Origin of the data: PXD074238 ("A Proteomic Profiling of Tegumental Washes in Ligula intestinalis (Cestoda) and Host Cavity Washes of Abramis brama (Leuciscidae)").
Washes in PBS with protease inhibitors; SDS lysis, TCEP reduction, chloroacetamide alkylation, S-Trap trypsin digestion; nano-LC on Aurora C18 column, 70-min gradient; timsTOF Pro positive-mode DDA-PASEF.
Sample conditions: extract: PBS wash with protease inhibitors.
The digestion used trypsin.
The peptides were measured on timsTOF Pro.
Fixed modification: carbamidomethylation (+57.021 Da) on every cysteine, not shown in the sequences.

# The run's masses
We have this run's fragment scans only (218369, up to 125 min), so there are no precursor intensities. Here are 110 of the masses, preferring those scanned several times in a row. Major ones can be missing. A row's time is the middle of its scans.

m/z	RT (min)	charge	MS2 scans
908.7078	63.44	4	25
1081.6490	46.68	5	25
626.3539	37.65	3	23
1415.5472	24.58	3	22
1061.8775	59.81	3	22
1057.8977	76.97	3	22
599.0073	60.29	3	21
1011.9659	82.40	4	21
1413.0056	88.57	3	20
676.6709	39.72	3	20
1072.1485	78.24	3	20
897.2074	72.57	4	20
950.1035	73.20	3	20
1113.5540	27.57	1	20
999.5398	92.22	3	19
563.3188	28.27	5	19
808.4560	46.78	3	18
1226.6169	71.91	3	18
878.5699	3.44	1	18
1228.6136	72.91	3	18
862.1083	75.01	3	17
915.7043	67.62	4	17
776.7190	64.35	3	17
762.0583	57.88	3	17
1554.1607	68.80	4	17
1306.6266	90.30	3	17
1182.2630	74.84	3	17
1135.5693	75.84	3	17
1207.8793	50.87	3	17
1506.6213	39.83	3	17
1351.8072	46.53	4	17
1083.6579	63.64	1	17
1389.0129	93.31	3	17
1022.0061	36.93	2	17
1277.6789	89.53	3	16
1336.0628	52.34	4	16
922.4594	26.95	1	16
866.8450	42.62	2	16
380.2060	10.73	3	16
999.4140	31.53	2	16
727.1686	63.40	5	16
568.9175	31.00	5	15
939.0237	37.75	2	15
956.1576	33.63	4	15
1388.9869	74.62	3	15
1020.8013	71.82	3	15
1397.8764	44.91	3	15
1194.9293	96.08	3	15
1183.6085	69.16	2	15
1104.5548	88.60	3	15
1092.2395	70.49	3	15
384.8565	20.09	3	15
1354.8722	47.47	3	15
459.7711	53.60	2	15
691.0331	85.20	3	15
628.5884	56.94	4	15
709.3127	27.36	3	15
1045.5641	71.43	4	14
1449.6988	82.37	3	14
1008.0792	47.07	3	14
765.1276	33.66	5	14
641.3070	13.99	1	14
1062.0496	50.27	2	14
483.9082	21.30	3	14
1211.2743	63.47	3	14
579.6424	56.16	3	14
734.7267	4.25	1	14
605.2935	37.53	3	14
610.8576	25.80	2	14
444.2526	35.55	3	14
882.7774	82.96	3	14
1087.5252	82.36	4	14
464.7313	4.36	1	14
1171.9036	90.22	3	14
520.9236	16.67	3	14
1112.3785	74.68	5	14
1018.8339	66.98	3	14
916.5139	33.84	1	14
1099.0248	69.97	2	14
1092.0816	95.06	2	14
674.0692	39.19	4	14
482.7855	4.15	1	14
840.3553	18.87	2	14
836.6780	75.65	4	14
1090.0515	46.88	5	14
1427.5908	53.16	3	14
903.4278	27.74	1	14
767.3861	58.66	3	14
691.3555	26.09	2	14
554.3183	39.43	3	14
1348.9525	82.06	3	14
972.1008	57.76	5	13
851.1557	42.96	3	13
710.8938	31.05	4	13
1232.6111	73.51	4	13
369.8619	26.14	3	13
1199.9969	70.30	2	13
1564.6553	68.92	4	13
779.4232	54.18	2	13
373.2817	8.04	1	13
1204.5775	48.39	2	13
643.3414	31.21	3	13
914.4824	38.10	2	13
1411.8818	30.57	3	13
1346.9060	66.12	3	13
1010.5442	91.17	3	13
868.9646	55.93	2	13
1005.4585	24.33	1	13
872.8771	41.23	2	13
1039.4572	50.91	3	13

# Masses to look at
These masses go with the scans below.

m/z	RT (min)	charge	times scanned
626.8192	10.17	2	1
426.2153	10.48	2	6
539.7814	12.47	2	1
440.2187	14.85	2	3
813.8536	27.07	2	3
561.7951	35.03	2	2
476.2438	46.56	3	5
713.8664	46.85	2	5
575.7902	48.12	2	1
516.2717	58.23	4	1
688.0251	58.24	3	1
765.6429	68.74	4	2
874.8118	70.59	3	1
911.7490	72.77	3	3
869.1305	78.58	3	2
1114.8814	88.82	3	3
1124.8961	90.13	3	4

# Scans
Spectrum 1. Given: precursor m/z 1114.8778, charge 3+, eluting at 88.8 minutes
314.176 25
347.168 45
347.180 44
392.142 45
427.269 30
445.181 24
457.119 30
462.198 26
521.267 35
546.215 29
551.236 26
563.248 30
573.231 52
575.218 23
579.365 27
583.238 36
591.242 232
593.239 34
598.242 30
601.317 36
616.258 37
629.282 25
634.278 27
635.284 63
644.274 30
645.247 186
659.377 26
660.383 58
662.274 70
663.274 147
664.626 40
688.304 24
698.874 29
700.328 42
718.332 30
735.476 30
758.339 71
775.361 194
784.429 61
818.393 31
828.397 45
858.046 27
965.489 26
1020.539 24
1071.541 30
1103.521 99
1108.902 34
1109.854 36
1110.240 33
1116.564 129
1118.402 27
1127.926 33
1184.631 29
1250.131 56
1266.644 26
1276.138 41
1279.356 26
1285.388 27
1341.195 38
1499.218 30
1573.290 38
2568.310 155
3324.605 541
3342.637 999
Putative peptide: QAFDEAIAELDTLNEDSYKDSTLIMQLLR (0.90)
Peak labels:
314.176 25 none
347.168 45 b3
347.180 44 none
392.142 45 internal FDE
427.269 30 none
445.181 24 none
457.119 30 none
462.198 26 b4
521.267 35 none
546.215 29 none
551.236 26 none
563.248 30 a5
573.231 52 b5-18
575.218 23 none
579.365 27 none
583.238 36 none
591.242 232 b5
593.239 34 none
598.242 30 none
601.317 36 none
616.258 37 none
629.282 25 none
634.278 27 a6
635.284 63 none
644.274 30 b6-18
645.247 186 b6-17
659.377 26 y11^2
660.383 58 y5
662.274 70 b6
663.274 147 none
664.626 40 none
688.304 24 none
698.874 29 none
700.328 42 none
718.332 30 none
735.476 30 none
758.339 71 b7-17
775.361 194 b7
784.429 61 y13^2
818.393 31 none
828.397 45 b8-18
858.046 27 none
965.489 26 none
1020.539 24 none
1071.541 30 none
1103.521 99 none
1108.902 34 parent-18^3
1109.854 36 none
1110.240 33 none
1116.564 129 none
1118.402 27 none
1127.926 33 none
1184.631 29 none
1250.131 56 none
1266.644 26 none
1276.138 41 y22-17^2
1279.356 26 none
1285.388 27 none
1341.195 38 y23^2
1499.218 30 none
1573.290 38 none
2568.310 155 y22
3324.605 541 none
3342.637 999 parent

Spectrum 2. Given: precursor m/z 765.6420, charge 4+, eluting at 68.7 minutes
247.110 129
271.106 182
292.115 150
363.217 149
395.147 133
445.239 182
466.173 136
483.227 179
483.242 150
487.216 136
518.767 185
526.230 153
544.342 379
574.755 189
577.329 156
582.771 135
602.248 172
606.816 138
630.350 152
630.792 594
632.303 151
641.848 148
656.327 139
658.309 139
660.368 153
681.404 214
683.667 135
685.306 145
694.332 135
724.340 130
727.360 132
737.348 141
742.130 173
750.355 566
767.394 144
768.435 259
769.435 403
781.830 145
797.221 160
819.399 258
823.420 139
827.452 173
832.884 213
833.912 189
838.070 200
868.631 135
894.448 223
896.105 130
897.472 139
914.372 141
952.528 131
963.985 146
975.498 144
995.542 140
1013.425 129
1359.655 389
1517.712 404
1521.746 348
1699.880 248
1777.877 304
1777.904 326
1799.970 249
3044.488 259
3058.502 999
Putative peptide: PHCGEAGSITHLVSAFLTADNISHGLNLK (0.90)
Peak labels:
247.110 129 none
271.106 182 none
292.115 150 none
363.217 149 none
395.147 133 b3
445.239 182 none
466.173 136 none
483.227 179 none
483.242 150 none
487.216 136 none
518.767 185 none
526.230 153 none
544.342 379 y5
574.755 189 none
577.329 156 none
582.771 135 none
602.248 172 none
606.816 138 none
630.350 152 none
630.792 594 b12^2
632.303 151 none
641.848 148 y12^2
656.327 139 none
658.309 139 none
660.368 153 none
681.404 214 y6
683.667 135 none
685.306 145 none
694.332 135 none
724.340 130 none
727.360 132 none
737.348 141 none
742.130 173 none
750.355 566 b15-18^2
767.394 144 none
768.435 259 y7
769.435 403 none
781.830 145 none
797.221 160 none
819.399 258 none
823.420 139 none
827.452 173 none
832.884 213 b16^2
833.912 189 none
838.070 200 none
868.631 135 none
894.448 223 none
896.105 130 b26^3
897.472 139 none
914.372 141 none
952.528 131 none
963.985 146 none
975.498 144 b19^2
995.542 140 none
1013.425 129 none
1359.655 389 b13
1517.712 404 b15
1521.746 348 none
1699.880 248 none
1777.877 304 b17
1777.904 326 none
1799.970 249 y17
3044.488 259 none
3058.502 999 none

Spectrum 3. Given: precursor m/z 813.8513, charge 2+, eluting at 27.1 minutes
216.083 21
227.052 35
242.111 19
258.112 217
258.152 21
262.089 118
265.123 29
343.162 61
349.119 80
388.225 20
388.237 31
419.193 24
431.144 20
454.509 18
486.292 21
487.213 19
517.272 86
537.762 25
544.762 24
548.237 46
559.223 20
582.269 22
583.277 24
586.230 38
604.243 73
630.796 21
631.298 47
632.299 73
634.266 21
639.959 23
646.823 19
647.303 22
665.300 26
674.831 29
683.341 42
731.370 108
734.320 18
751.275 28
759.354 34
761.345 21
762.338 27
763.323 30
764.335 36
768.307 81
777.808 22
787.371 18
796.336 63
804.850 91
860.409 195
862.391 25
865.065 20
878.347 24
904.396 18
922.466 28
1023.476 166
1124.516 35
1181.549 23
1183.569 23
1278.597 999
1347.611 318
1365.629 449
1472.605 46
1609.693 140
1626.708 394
Putative peptide: TCSPGTYEVDEGGVR (0.99)
Peak labels:
216.083 21 none
227.052 35 none
242.111 19 internal SPG
258.112 217 none
258.152 21 none
262.089 118 b2
265.123 29 none
343.162 61 internal SPGT
349.119 80 b3
388.225 20 y4
388.237 31 none
419.193 24 internal PGTY
431.144 20 none
454.509 18 none
486.292 21 none
487.213 19 none
517.272 86 y5
537.762 25 none
544.762 24 none
548.237 46 internal PGTYE
559.223 20 none
582.269 22 y11-18^2
583.277 24 none
586.230 38 b6-18
604.243 73 b6
630.796 21 y12-18^2
631.298 47 y12-17^2
632.299 73 y6
634.266 21 none
639.959 23 none
646.823 19 none
647.303 22 internal PGTYEV
665.300 26 none
674.831 29 none
683.341 42 none
731.370 108 y7
734.320 18 none
751.275 28 none
759.354 34 none
761.345 21 none
762.338 27 none
763.323 30 y14^2
764.335 36 none
768.307 81 none
777.808 22 none
787.371 18 none
796.336 63 none
804.850 91 parent-18^2
860.409 195 y8
862.391 25 none
865.065 20 none
878.347 24 b8-18
904.396 18 none
922.466 28 none
1023.476 166 y9
1124.516 35 y10
1181.549 23 y11
1183.569 23 none
1278.597 999 y12
1347.611 318 y13-18
1365.629 449 y13
1472.605 46 none
1609.693 140 none
1626.708 394 parent

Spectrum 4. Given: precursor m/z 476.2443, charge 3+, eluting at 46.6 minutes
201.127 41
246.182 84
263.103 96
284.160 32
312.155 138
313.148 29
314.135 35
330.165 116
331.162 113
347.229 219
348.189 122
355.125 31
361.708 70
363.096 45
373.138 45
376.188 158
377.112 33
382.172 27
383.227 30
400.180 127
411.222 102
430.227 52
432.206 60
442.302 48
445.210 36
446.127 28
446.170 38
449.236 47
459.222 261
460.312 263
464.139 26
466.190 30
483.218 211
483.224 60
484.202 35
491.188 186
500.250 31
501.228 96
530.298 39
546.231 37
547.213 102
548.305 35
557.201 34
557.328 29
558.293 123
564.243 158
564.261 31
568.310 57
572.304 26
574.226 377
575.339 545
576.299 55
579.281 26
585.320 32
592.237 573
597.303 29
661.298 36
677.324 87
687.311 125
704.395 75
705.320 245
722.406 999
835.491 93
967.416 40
Putative peptide: unidentified

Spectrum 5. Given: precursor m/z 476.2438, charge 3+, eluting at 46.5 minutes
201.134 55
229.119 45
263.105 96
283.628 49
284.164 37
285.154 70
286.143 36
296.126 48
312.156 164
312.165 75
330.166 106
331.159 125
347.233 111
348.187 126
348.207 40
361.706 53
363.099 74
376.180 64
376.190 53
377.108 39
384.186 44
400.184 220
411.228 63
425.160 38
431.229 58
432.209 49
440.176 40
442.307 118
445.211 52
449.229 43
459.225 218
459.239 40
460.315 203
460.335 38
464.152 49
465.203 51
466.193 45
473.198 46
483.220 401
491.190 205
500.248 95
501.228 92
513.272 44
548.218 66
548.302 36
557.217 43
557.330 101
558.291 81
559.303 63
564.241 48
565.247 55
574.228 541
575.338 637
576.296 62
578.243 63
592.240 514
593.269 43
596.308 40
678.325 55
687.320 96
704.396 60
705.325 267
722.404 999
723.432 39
Putative peptide: no peptide assigned

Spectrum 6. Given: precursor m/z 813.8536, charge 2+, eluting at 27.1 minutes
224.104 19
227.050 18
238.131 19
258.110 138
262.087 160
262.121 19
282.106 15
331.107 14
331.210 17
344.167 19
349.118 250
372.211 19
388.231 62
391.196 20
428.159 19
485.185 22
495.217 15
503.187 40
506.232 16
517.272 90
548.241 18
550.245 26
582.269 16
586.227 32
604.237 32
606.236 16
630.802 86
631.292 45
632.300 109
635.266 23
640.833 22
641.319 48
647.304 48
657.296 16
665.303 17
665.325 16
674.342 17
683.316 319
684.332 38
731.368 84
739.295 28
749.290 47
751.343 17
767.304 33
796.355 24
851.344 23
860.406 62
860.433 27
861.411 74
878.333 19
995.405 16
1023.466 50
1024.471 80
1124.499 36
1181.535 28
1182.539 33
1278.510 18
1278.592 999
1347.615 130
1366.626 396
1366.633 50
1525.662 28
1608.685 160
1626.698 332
Same precursor as scan 3 and at about the same time. Shared peaks include that scan's y4, y5, y6, y7, y8, y9, y11 and y12.
Putative peptide: TCSPGTYEVDEGGVR (0.99)
Peak labels:
224.104 19 none
227.050 18 none
238.131 19 none
258.110 138 none
262.087 160 b2
262.121 19 none
282.106 15 none
331.107 14 b3-18
331.210 17 y3
344.167 19 none
349.118 250 b3
372.211 19 none
388.231 62 y4
391.196 20 none
428.159 19 b4-18
485.185 22 b5-18
495.217 15 none
503.187 40 b5
506.232 16 none
517.272 90 y5
548.241 18 none
550.245 26 none
582.269 16 y11-18^2
586.227 32 b6-18
604.237 32 b6
606.236 16 none
630.802 86 y12-18^2
631.292 45 y12-17^2
632.300 109 y6
635.266 23 none
640.833 22 none
641.319 48 none
647.304 48 internal PGTYEV
657.296 16 none
665.303 17 none
665.325 16 none
674.342 17 none
683.316 319 y13^2
684.332 38 none
731.368 84 y7
739.295 28 none
749.290 47 b7-18
751.343 17 none
767.304 33 b7
796.355 24 none
851.344 23 none
860.406 62 y8
860.433 27 none
861.411 74 none
878.333 19 b8-18
995.405 16 b9
1023.466 50 y9
1024.471 80 none
1124.499 36 none
1181.535 28 y11
1182.539 33 y11 iso1
1278.510 18 b12-18
1278.592 999 y12
1347.615 130 y13-18
1366.626 396 none
1366.633 50 none
1525.662 28 y14
1608.685 160 none
1626.698 332 parent

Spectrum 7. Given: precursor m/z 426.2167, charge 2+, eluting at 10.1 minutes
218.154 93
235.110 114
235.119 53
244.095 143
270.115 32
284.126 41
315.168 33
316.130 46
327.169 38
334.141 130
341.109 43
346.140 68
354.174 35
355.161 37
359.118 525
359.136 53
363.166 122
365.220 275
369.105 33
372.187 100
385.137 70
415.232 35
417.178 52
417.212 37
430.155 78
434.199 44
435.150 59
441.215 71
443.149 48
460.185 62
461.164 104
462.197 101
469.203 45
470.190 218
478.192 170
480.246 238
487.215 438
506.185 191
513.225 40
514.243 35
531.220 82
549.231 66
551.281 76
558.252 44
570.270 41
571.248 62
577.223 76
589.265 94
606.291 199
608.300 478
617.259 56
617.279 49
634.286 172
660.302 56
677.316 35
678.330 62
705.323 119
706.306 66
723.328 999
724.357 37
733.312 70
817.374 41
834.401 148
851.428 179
Putative peptide: KDGADFAK (0.99)
Peak labels:
218.154 93 y2
235.110 114 b5-18^2
235.119 53 none
244.095 143 internal DGA
270.115 32 none
284.126 41 b3-17
315.168 33 none
316.130 46 none
327.169 38 none
334.141 130 internal ADF
341.109 43 none
346.140 68 none
354.174 35 b4-18
355.161 37 b4-17
359.118 525 internal DGAD
359.136 53 none
363.166 122 none
365.220 275 y3
369.105 33 none
372.187 100 b4
385.137 70 none
415.232 35 none
417.178 52 none
417.212 37 parent-18^2
430.155 78 none
434.199 44 none
435.150 59 none
441.215 71 none
443.149 48 none
460.185 62 none
461.164 104 none
462.197 101 none
469.203 45 b5-18
470.190 218 b5-17
478.192 170 none
480.246 238 y4
487.215 438 b5
506.185 191 none
513.225 40 none
514.243 35 none
531.220 82 none
549.231 66 none
551.281 76 y5
558.252 44 none
570.270 41 none
571.248 62 none
577.223 76 none
589.265 94 none
606.291 199 a6
608.300 478 y6
617.259 56 b6-17
617.279 49 none
634.286 172 b6
660.302 56 none
677.316 35 none
678.330 62 none
705.323 119 b7
706.306 66 y7-17
723.328 999 y7
724.357 37 none
733.312 70 none
817.374 41 none
834.401 148 none
851.428 179 parent

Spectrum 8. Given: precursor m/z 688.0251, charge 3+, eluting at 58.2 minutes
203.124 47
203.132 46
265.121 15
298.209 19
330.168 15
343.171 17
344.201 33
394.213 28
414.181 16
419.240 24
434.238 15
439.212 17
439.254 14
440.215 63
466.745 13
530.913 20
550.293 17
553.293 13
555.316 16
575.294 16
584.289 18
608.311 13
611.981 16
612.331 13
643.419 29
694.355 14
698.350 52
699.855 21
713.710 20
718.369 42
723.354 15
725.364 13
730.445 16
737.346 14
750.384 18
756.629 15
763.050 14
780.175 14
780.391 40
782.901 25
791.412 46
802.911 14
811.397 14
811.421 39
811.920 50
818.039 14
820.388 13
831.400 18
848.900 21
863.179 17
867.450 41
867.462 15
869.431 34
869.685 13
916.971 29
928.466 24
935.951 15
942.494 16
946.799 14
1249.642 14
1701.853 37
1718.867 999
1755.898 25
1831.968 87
Putative peptide: MVIPGGIDIHTHLQMPFR (0.90)
Peak labels:
203.124 47 a2
203.132 46 none
265.121 15 none
298.209 19 none
330.168 15 none
343.171 17 none
344.201 33 b3
394.213 28 none
414.181 16 none
419.240 24 y3
434.238 15 none
439.212 17 none
439.254 14 none
440.215 63 internal PGGID
466.745 13 none
530.913 20 none
550.293 17 none
553.293 13 internal PGGIDI
555.316 16 none
575.294 16 y9-17^2
584.289 18 none
608.311 13 none
611.981 16 none
612.331 13 none
643.419 29 none
694.355 14 none
698.350 52 none
699.855 21 none
713.710 20 none
718.369 42 none
723.354 15 none
725.364 13 none
730.445 16 none
737.346 14 none
750.384 18 none
756.629 15 none
763.050 14 none
780.175 14 none
780.391 40 none
782.901 25 y13^2
791.412 46 y6
802.911 14 y14-17^2
811.397 14 none
811.421 39 y14^2
811.920 50 y14^2 iso1
818.039 14 none
820.388 13 none
831.400 18 none
848.900 21 none
863.179 17 none
867.450 41 none
867.462 15 none
869.431 34 none
869.685 13 none
916.971 29 none
928.466 24 y7
935.951 15 none
942.494 16 none
946.799 14 none
1249.642 14 none
1701.853 37 y15-17
1718.867 999 y15
1755.898 25 none
1831.968 87 y16

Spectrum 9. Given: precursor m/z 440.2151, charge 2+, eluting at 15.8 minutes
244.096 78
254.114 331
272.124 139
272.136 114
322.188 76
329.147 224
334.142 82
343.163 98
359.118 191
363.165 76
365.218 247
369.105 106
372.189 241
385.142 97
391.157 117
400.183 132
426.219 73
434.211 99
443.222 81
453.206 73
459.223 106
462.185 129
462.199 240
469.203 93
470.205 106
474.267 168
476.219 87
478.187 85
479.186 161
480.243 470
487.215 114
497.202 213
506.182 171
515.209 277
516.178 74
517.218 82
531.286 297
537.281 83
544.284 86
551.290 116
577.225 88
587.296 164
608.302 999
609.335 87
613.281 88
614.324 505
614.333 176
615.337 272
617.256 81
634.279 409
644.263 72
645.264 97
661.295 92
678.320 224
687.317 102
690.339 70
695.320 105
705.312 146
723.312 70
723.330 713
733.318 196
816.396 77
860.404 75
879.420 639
Relative to scan 7, this peptide measures about 28.00 Da heavier. Shared peaks include scan 7's y3, y4, y6 and y7. Moved by the same mass: that scan's b4 to 400.183, b5 to 515.209, b7 to 733.318.
Putative peptide: (fo)-KDGADFAK (0.85)
Peak labels:
244.096 78 none
254.114 331 b2-18
272.124 139 b2
272.136 114 none
322.188 76 none
329.147 224 b3
334.142 82 internal ADF
343.163 98 none
359.118 191 internal DGAD
363.165 76 none
365.218 247 y3
369.105 106 none
372.189 241 a4
385.142 97 none
391.157 117 internal GADF
400.183 132 b4
426.219 73 none
434.211 99 none
443.222 81 none
453.206 73 none
459.223 106 none
462.185 129 none
462.199 240 none
469.203 93 none
470.205 106 none
474.267 168 none
476.219 87 none
478.187 85 none
479.186 161 none
480.243 470 y4
487.215 114 a5
497.202 213 b5-18
506.182 171 none
515.209 277 b5
516.178 74 none
517.218 82 none
531.286 297 none
537.281 83 none
544.284 86 none
551.290 116 none
577.225 88 none
587.296 164 none
608.302 999 y6
609.335 87 none
613.281 88 none
614.324 505 none
614.333 176 none
615.337 272 none
617.256 81 none
634.279 409 none
644.263 72 b6-18
645.264 97 none
661.295 92 none
678.320 224 none
687.317 102 none
690.339 70 none
695.320 105 none
705.312 146 y7-18
723.312 70 none
723.330 713 y7
733.318 196 b7
816.396 77 none
860.404 75 none
879.420 639 parent

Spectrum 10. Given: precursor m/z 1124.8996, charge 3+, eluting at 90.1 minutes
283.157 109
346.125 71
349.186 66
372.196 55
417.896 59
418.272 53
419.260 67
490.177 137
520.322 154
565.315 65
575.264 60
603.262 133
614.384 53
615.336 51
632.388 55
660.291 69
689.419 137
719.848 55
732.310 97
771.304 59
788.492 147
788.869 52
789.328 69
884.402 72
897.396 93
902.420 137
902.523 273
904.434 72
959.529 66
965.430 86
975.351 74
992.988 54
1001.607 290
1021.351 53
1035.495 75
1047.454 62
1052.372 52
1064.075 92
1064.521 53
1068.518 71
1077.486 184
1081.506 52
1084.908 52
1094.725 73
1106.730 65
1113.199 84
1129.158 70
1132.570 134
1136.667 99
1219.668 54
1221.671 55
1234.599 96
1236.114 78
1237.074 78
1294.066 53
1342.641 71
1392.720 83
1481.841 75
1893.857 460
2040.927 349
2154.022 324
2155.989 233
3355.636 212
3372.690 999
Putative peptide: unidentified

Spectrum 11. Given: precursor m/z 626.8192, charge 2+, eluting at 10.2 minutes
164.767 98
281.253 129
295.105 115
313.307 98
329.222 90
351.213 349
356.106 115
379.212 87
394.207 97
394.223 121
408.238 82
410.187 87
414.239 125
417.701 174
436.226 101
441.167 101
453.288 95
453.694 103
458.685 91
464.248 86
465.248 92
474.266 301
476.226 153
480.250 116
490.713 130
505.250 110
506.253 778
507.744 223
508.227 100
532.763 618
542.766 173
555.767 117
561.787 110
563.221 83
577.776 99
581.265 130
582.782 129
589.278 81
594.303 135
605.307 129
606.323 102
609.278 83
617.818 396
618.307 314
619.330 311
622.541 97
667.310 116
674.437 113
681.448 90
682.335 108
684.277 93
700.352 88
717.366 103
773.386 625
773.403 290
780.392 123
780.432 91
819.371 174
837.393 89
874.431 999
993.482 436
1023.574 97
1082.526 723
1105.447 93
Putative peptide: AVAHTGNQGIER (0.90)
Peak labels:
164.767 98 none
281.253 129 none
295.105 115 none
313.307 98 none
329.222 90 none
351.213 349 a4
356.106 115 none
379.212 87 b4
394.207 97 none
394.223 121 none
408.238 82 none
410.187 87 b9-17^2
414.239 125 none
417.701 174 none
436.226 101 none
441.167 101 none
453.288 95 none
453.694 103 none
458.685 91 none
464.248 86 none
465.248 92 none
474.266 301 y4
476.226 153 none
480.250 116 b5
490.713 130 none
505.250 110 none
506.253 778 y9^2
507.744 223 none
508.227 100 none
532.763 618 y10-18^2
542.766 173 none
555.767 117 none
561.787 110 none
563.221 83 none
577.776 99 none
581.265 130 none
582.782 129 y11-17^2
589.278 81 none
594.303 135 none
605.307 129 none
606.323 102 none
609.278 83 none
617.818 396 parent-18^2
618.307 314 parent-17^2
619.330 311 none
622.541 97 none
667.310 116 none
674.437 113 none
681.448 90 none
682.335 108 none
684.277 93 none
700.352 88 none
717.366 103 none
773.386 625 y7
773.403 290 none
780.392 123 none
780.432 91 none
819.371 174 b9-17
837.393 89 none
874.431 999 y8
993.482 436 y9-18
1023.574 97 none
1082.526 723 y10
1105.447 93 none

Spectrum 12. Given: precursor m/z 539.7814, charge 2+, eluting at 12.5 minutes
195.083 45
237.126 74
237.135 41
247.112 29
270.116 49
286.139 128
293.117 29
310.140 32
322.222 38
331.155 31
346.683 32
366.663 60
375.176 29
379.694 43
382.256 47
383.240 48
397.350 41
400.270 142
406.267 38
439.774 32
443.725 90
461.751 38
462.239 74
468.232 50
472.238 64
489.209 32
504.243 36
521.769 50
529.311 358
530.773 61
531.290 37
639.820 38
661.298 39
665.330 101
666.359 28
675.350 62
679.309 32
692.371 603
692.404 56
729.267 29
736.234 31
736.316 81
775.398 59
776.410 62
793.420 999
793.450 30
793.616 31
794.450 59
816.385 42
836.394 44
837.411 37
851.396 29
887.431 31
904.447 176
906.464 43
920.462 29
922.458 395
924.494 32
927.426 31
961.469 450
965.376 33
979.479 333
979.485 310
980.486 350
Putative peptide: VGETYERPK (0.98)
Peak labels:
195.083 45 none
237.126 74 none
237.135 41 none
247.112 29 none
270.116 49 none
286.139 128 b3
293.117 29 none
310.140 32 none
322.222 38 none
331.155 31 none
346.683 32 y5^2
366.663 60 none
375.176 29 none
379.694 43 none
382.256 47 y3-18
383.240 48 y3-17
397.350 41 none
400.270 142 y3
406.267 38 none
439.774 32 none
443.725 90 none
461.751 38 none
462.239 74 none
468.232 50 none
472.238 64 none
489.209 32 none
504.243 36 none
521.769 50 none
529.311 358 y4
530.773 61 parent-18^2
531.290 37 none
639.820 38 none
661.298 39 none
665.330 101 none
666.359 28 none
675.350 62 y5-17
679.309 32 none
692.371 603 y5
692.404 56 none
729.267 29 none
736.234 31 none
736.316 81 none
775.398 59 y6-18
776.410 62 none
793.420 999 y6
793.450 30 none
793.616 31 none
794.450 59 none
816.385 42 none
836.394 44 none
837.411 37 none
851.396 29 none
887.431 31 none
904.447 176 y7-18
906.464 43 none
920.462 29 none
922.458 395 y7
924.494 32 none
927.426 31 none
961.469 450 y8-18
965.376 33 none
979.479 333 none
979.485 310 y8
980.486 350 y8 iso1

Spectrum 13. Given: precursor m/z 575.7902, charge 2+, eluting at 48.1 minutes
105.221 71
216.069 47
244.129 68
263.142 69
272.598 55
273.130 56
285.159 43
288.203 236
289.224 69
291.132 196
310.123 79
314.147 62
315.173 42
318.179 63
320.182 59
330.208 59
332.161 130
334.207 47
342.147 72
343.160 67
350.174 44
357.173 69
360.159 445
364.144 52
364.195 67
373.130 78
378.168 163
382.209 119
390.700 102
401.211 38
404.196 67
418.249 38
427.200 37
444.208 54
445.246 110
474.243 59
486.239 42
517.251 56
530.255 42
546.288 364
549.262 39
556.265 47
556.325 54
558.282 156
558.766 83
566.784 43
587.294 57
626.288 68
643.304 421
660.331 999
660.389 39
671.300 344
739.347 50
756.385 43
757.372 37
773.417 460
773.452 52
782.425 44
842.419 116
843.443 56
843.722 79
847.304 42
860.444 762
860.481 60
Putative peptide: (fo)-VYSLNEELR (0.85)
Peak labels:
105.221 71 none
216.069 47 none
244.129 68 none
263.142 69 a2
272.598 55 none
273.130 56 none
285.159 43 none
288.203 236 y2
289.224 69 none
291.132 196 b2
310.123 79 none
314.147 62 none
315.173 42 none
318.179 63 none
320.182 59 none
330.208 59 none
332.161 130 none
334.207 47 none
342.147 72 none
343.160 67 none
350.174 44 a3
357.173 69 none
360.159 445 b3-18
364.144 52 none
364.195 67 none
373.130 78 none
378.168 163 b3
382.209 119 none
390.700 102 none
401.211 38 none
404.196 67 none
418.249 38 none
427.200 37 none
444.208 54 internal SLNE
445.246 110 none
474.243 59 none
486.239 42 none
517.251 56 none
530.255 42 none
546.288 364 y4
549.262 39 none
556.265 47 none
556.325 54 none
558.282 156 none
558.766 83 none
566.784 43 parent-18^2
587.294 57 none
626.288 68 none
643.304 421 y5-17
660.331 999 y5
660.389 39 none
671.300 344 none
739.347 50 none
756.385 43 y6-17
757.372 37 none
773.417 460 y6
773.452 52 none
782.425 44 none
842.419 116 none
843.443 56 none
843.722 79 none
847.304 42 none
860.444 762 y7
860.481 60 none

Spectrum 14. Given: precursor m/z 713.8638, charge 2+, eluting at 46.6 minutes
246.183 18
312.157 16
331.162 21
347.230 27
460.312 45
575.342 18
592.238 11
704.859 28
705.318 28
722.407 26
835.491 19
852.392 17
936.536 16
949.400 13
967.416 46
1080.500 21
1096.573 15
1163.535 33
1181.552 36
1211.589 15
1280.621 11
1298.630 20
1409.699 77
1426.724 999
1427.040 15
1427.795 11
Putative peptide: unidentified

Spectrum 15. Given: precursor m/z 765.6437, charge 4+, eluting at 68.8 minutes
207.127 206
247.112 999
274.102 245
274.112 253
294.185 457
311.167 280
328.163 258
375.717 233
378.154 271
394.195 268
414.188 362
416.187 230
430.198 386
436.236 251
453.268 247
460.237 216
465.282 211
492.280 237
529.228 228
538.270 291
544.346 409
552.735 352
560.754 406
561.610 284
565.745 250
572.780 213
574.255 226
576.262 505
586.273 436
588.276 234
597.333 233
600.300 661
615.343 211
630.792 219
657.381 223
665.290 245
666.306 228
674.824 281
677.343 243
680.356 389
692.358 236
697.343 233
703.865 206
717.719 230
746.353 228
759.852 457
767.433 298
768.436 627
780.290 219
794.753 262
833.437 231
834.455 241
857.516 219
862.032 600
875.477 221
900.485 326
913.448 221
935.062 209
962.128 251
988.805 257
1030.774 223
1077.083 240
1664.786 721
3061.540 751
Same precursor as scan 2 and at about the same time. Shared peaks include scan 2's b12^2, y5 and y7.
Putative peptide: PHCGEAGSITHLVSAFLTADNISHGLNLK (0.60)
Peak labels:
207.127 206 a2
247.112 999 none
274.102 245 none
274.112 253 none
294.185 457 none
311.167 280 none
328.163 258 none
375.717 233 y7-18^2
378.154 271 none
394.195 268 none
414.188 362 none
416.187 230 none
430.198 386 none
436.236 251 none
453.268 247 none
460.237 216 none
465.282 211 none
492.280 237 none
529.228 228 none
538.270 291 none
544.346 409 y5
552.735 352 none
560.754 406 none
561.610 284 none
565.745 250 none
572.780 213 none
574.255 226 b11^2
576.262 505 none
586.273 436 none
588.276 234 none
597.333 233 none
600.300 661 none
615.343 211 none
630.792 219 b12^2
657.381 223 none
665.290 245 none
666.306 228 none
674.824 281 none
677.343 243 none
680.356 389 none
692.358 236 none
697.343 233 none
703.865 206 none
717.719 230 y20^3
746.353 228 none
759.852 457 none
767.433 298 none
768.436 627 y7
780.290 219 none
794.753 262 none
833.437 231 none
834.455 241 none
857.516 219 none
862.032 600 none
875.477 221 none
900.485 326 y17^2
913.448 221 none
935.062 209 none
962.128 251 none
988.805 257 none
1030.774 223 none
1077.083 240 none
1664.786 721 b16
3061.540 751 none

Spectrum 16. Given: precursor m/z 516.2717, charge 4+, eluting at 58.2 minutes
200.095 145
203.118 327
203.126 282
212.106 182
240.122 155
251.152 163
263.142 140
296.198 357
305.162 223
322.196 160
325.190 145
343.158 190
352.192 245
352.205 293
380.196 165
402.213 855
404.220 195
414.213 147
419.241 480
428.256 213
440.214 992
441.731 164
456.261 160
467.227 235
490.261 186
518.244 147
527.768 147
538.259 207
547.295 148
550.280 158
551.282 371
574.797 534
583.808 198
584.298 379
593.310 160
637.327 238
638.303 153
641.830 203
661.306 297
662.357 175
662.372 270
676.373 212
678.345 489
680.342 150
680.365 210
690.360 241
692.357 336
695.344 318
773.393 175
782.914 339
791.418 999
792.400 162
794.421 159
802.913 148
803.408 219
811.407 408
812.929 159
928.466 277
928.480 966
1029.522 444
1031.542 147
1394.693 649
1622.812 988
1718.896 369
The same neutral mass as scan 8, in a different charge state and at about the same time. Recurring here: scan 8's y3, y6, y7, y13^2, y14^2 and y15.
Putative peptide: MVIPGGIDIHTHLQMPFR (0.99)
Peak labels:
200.095 145 none
203.118 327 a2
203.126 282 none
212.106 182 none
240.122 155 none
251.152 163 internal IH
263.142 140 none
296.198 357 none
305.162 223 y2-17
322.196 160 none
325.190 145 none
343.158 190 none
352.192 245 none
352.205 293 none
380.196 165 none
402.213 855 y3-17
404.220 195 none
414.213 147 none
419.241 480 y3
428.256 213 none
440.214 992 internal PGGID
441.731 164 none
456.261 160 none
467.227 235 internal DIHT
490.261 186 none
518.244 147 none
527.768 147 none
538.259 207 none
547.295 148 none
550.280 158 y4
551.282 371 none
574.797 534 y9-18^2
583.808 198 y9^2
584.298 379 none
593.310 160 none
637.327 238 none
638.303 153 none
641.830 203 none
661.306 297 y5-17
662.357 175 none
662.372 270 none
676.373 212 none
678.345 489 y5
680.342 150 none
680.365 210 none
690.360 241 none
692.357 336 none
695.344 318 none
773.393 175 none
782.914 339 y13^2
791.418 999 y6
792.400 162 none
794.421 159 none
802.913 148 y14-17^2
803.408 219 y14-17^2 iso1
811.407 408 y14^2
812.929 159 none
928.466 277 none
928.480 966 y7
1029.522 444 y8
1031.542 147 parent^2
1394.693 649 y11
1622.812 988 none
1718.896 369 y15

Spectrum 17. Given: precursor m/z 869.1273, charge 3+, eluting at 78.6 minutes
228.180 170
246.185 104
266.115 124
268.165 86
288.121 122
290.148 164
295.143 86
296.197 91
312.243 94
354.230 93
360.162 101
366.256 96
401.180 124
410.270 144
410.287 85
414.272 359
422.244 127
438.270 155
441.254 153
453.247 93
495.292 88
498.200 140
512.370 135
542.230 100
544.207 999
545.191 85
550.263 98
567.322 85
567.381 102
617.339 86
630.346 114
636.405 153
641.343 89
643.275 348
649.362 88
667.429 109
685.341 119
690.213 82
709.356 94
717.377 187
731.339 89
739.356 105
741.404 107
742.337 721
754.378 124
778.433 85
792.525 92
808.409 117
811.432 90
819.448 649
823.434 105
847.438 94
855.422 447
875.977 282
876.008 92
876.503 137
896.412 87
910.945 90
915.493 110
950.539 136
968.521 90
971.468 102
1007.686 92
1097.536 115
Putative peptide: (pyro)-QGPYDVVLLPGGLLGAQNLSESPAVK (0.90)
Peak labels:
228.180 170 none
246.185 104 y2
266.115 124 b3
268.165 86 internal LPG
288.121 122 none
290.148 164 none
295.143 86 none
296.197 91 none
312.243 94 none
354.230 93 none
360.162 101 none
366.256 96 none
401.180 124 none
410.270 144 none
410.287 85 none
414.272 359 y4
422.244 127 none
438.270 155 internal PGGLL
441.254 153 none
453.247 93 none
495.292 88 internal PGGLLG
498.200 140 none
512.370 135 none
542.230 100 none
544.207 999 b5
545.191 85 none
550.263 98 none
567.322 85 none
567.381 102 none
617.339 86 none
630.346 114 y6
636.405 153 none
641.343 89 none
643.275 348 b6
649.362 88 none
667.429 109 none
685.341 119 none
690.213 82 none
709.356 94 none
717.377 187 y7
731.339 89 none
739.356 105 none
741.404 107 none
742.337 721 b7
754.378 124 none
778.433 85 none
792.525 92 none
808.409 117 none
811.432 90 none
819.448 649 y17^2
823.434 105 none
847.438 94 none
855.422 447 b8
875.977 282 y18^2
876.008 92 none
876.503 137 none
896.412 87 none
910.945 90 none
915.493 110 none
950.539 136 none
968.521 90 b9
971.468 102 none
1007.686 92 none
1097.536 115 none

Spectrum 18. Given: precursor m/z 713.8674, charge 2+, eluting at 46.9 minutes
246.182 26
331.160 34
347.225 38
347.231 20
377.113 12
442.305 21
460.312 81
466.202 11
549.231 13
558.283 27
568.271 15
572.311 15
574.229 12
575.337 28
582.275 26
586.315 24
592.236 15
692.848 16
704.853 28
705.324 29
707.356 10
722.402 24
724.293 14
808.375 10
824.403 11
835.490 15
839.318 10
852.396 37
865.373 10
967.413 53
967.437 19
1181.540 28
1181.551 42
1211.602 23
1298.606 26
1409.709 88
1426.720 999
Putative peptide: unknown

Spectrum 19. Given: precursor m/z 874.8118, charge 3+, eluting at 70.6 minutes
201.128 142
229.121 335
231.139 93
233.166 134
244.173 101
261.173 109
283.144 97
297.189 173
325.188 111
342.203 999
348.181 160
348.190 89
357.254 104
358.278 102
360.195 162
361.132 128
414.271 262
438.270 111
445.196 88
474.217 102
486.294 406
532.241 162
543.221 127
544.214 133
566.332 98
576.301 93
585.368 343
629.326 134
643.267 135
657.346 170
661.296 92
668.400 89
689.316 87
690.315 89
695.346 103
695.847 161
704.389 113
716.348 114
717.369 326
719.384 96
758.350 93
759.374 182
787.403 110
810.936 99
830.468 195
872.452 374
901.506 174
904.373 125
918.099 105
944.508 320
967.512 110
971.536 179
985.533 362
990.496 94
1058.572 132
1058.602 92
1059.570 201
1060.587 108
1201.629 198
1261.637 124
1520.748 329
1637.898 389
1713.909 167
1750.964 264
Relative to scan 17, the neutral mass is about 17.05 Da heavier. The peaks in common include that scan's y4 and y7. Shifted by that mass: scan 17's b7 to 759.374.
Putative peptide: QGPYDVVLLPGGLLGAQNLSESPAVK (0.90)
Peak labels:
201.128 142 none
229.121 335 none
231.139 93 none
233.166 134 none
244.173 101 none
261.173 109 none
283.144 97 b3
297.189 173 none
325.188 111 internal LPGG
342.203 999 none
348.181 160 none
348.190 89 none
357.254 104 none
358.278 102 none
360.195 162 none
361.132 128 none
414.271 262 y4
438.270 111 internal PGGLL
445.196 88 none
474.217 102 none
486.294 406 none
532.241 162 none
543.221 127 b5-18
544.214 133 b5-17
566.332 98 none
576.301 93 none
585.368 343 none
629.326 134 none
643.267 135 b6-17
657.346 170 y13^2
661.296 92 none
668.400 89 none
689.316 87 none
690.315 89 none
695.346 103 none
695.847 161 none
704.389 113 none
716.348 114 none
717.369 326 y7
719.384 96 none
758.350 93 none
759.374 182 b7
787.403 110 none
810.936 99 y17-17^2
830.468 195 y8
872.452 374 b8
901.506 174 none
904.373 125 none
918.099 105 none
944.508 320 y9
967.512 110 b9-18
971.536 179 none
985.533 362 b9
990.496 94 none
1058.572 132 none
1058.602 92 none
1059.570 201 none
1060.587 108 none
1201.629 198 none
1261.637 124 none
1520.748 329 none
1637.898 389 y17
1713.909 167 none
1750.964 264 y18

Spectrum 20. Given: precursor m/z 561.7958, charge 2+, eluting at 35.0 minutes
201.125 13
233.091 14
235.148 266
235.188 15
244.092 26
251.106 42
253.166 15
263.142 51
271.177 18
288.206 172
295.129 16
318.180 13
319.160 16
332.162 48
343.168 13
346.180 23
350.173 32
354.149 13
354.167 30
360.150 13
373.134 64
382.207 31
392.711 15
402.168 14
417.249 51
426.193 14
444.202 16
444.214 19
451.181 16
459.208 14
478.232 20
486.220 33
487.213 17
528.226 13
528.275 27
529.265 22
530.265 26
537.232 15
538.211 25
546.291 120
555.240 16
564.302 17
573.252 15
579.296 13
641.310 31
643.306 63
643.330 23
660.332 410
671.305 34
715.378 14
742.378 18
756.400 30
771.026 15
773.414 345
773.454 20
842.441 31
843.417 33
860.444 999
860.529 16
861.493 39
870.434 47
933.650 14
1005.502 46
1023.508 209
Compared with scan 13, the neutral mass is about 27.99 Da lighter. Shared peaks include scan 13's y2, y4, y5, y6 and y7. Shifted by that mass: that scan's b2 to 263.142, b3 to 350.173.
Putative peptide: VYSLNEELR (0.99)
Peak labels:
201.125 13 internal SL
233.091 14 internal YS-18
235.148 266 a2
235.188 15 none
244.092 26 internal NE
251.106 42 internal YS
253.166 15 none
263.142 51 b2
271.177 18 y2-17
288.206 172 y2
295.129 16 none
318.180 13 none
319.160 16 none
332.162 48 b3-18
343.168 13 none
346.180 23 none
350.173 32 b3
354.149 13 none
354.167 30 none
360.150 13 none
373.134 64 none
382.207 31 none
392.711 15 none
402.168 14 none
417.249 51 y3
426.193 14 none
444.202 16 none
444.214 19 internal SLNE
451.181 16 none
459.208 14 none
478.232 20 internal YSLN
486.220 33 internal LNEE
487.213 17 none
528.226 13 none
528.275 27 y4-18
529.265 22 y4-17
530.265 26 none
537.232 15 none
538.211 25 none
546.291 120 y4
555.240 16 none
564.302 17 none
573.252 15 none
579.296 13 none
641.310 31 none
643.306 63 y5-17
643.330 23 none
660.332 410 y5
671.305 34 none
715.378 14 none
742.378 18 none
756.400 30 y6-17
771.026 15 none
773.414 345 y6
773.454 20 none
842.441 31 y7-18
843.417 33 y7-17
860.444 999 y7
860.529 16 none
861.493 39 none
870.434 47 none
933.650 14 none
1005.502 46 y8-18
1023.508 209 y8

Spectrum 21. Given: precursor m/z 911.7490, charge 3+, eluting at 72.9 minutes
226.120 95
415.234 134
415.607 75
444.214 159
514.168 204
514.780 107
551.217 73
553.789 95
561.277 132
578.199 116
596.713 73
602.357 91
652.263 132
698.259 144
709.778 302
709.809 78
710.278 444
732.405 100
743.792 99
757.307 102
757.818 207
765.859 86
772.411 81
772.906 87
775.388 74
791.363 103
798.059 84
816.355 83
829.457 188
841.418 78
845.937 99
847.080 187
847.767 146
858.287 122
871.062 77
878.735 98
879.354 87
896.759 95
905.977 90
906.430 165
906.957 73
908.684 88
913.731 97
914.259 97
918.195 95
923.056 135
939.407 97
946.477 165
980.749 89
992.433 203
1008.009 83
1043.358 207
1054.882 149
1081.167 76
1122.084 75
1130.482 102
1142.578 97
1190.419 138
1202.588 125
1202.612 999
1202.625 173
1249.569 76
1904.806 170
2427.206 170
Putative peptide: HTPDCSCQGFIDLPEFPFALEPR (0.90)
Peak labels:
226.120 95 none
415.234 134 y7^2
415.607 75 none
444.214 159 none
514.168 204 none
514.780 107 none
551.217 73 none
553.789 95 none
561.277 132 none
578.199 116 none
596.713 73 none
602.357 91 none
652.263 132 b11^2
698.259 144 b6
709.778 302 b12^2
709.809 78 none
710.278 444 b12^2 iso1
732.405 100 y6
743.792 99 none
757.307 102 b13-18^2
757.818 207 b13-17^2
765.859 86 none
772.411 81 y13^2
772.906 87 none
775.388 74 none
791.363 103 none
798.059 84 none
816.355 83 none
829.457 188 y7
841.418 78 none
845.937 99 y14^2
847.080 187 none
847.767 146 none
858.287 122 b7
871.062 77 none
878.735 98 none
879.354 87 b15^2
896.759 95 none
905.977 90 none
906.430 165 none
906.957 73 none
908.684 88 none
913.731 97 none
914.259 97 none
918.195 95 none
923.056 135 none
939.407 97 none
946.477 165 none
980.749 89 none
992.433 203 b17-18^2
1008.009 83 none
1043.358 207 b9
1054.882 149 none
1081.167 76 none
1122.084 75 none
1130.482 102 none
1142.578 97 none
1190.419 138 b10
1202.588 125 none
1202.612 999 none
1202.625 173 y10
1249.569 76 none
1904.806 170 b16
2427.206 170 none

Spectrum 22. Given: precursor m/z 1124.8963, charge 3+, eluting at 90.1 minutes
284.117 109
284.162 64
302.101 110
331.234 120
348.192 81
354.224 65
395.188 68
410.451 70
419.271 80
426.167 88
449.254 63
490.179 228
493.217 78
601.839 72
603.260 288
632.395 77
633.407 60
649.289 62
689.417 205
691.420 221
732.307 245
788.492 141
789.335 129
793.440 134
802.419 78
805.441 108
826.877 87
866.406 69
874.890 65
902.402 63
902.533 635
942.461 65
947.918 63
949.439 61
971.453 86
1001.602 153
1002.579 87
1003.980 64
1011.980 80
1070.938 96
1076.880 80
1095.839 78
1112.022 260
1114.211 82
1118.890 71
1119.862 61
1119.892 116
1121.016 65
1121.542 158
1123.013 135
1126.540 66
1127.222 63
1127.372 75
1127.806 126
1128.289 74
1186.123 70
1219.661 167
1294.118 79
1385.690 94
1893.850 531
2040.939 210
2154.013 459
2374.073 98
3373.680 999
Putative peptide: no reliable match

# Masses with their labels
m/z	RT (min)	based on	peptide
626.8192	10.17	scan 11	AVAHTGNQGIER
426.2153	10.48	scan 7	KDGADFAK
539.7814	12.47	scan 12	VGETYERPK
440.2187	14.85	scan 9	(fo)-KDGADFAK
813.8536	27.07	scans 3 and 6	TCSPGTYEVDEGGVR
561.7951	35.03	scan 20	VYSLNEELR
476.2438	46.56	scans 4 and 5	not assigned
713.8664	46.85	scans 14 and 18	not assigned
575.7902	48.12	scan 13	(fo)-VYSLNEELR
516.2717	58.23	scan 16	MVIPGGIDIHTHLQMPFR
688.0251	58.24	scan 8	MVIPGGIDIHTHLQMPFR
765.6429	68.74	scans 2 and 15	PHCGEAGSITHLVSAFLTADNISHGLNLK
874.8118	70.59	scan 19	QGPYDVVLLPGGLLGAQNLSESPAVK
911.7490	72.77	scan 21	HTPDCSCQGFIDLPEFPFALEPR
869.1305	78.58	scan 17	(pyro)-QGPYDVVLLPGGLLGAQNLSESPAVK
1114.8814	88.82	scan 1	QAFDEAIAELDTLNEDSYKDSTLIMQLLR
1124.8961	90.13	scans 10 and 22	not assigned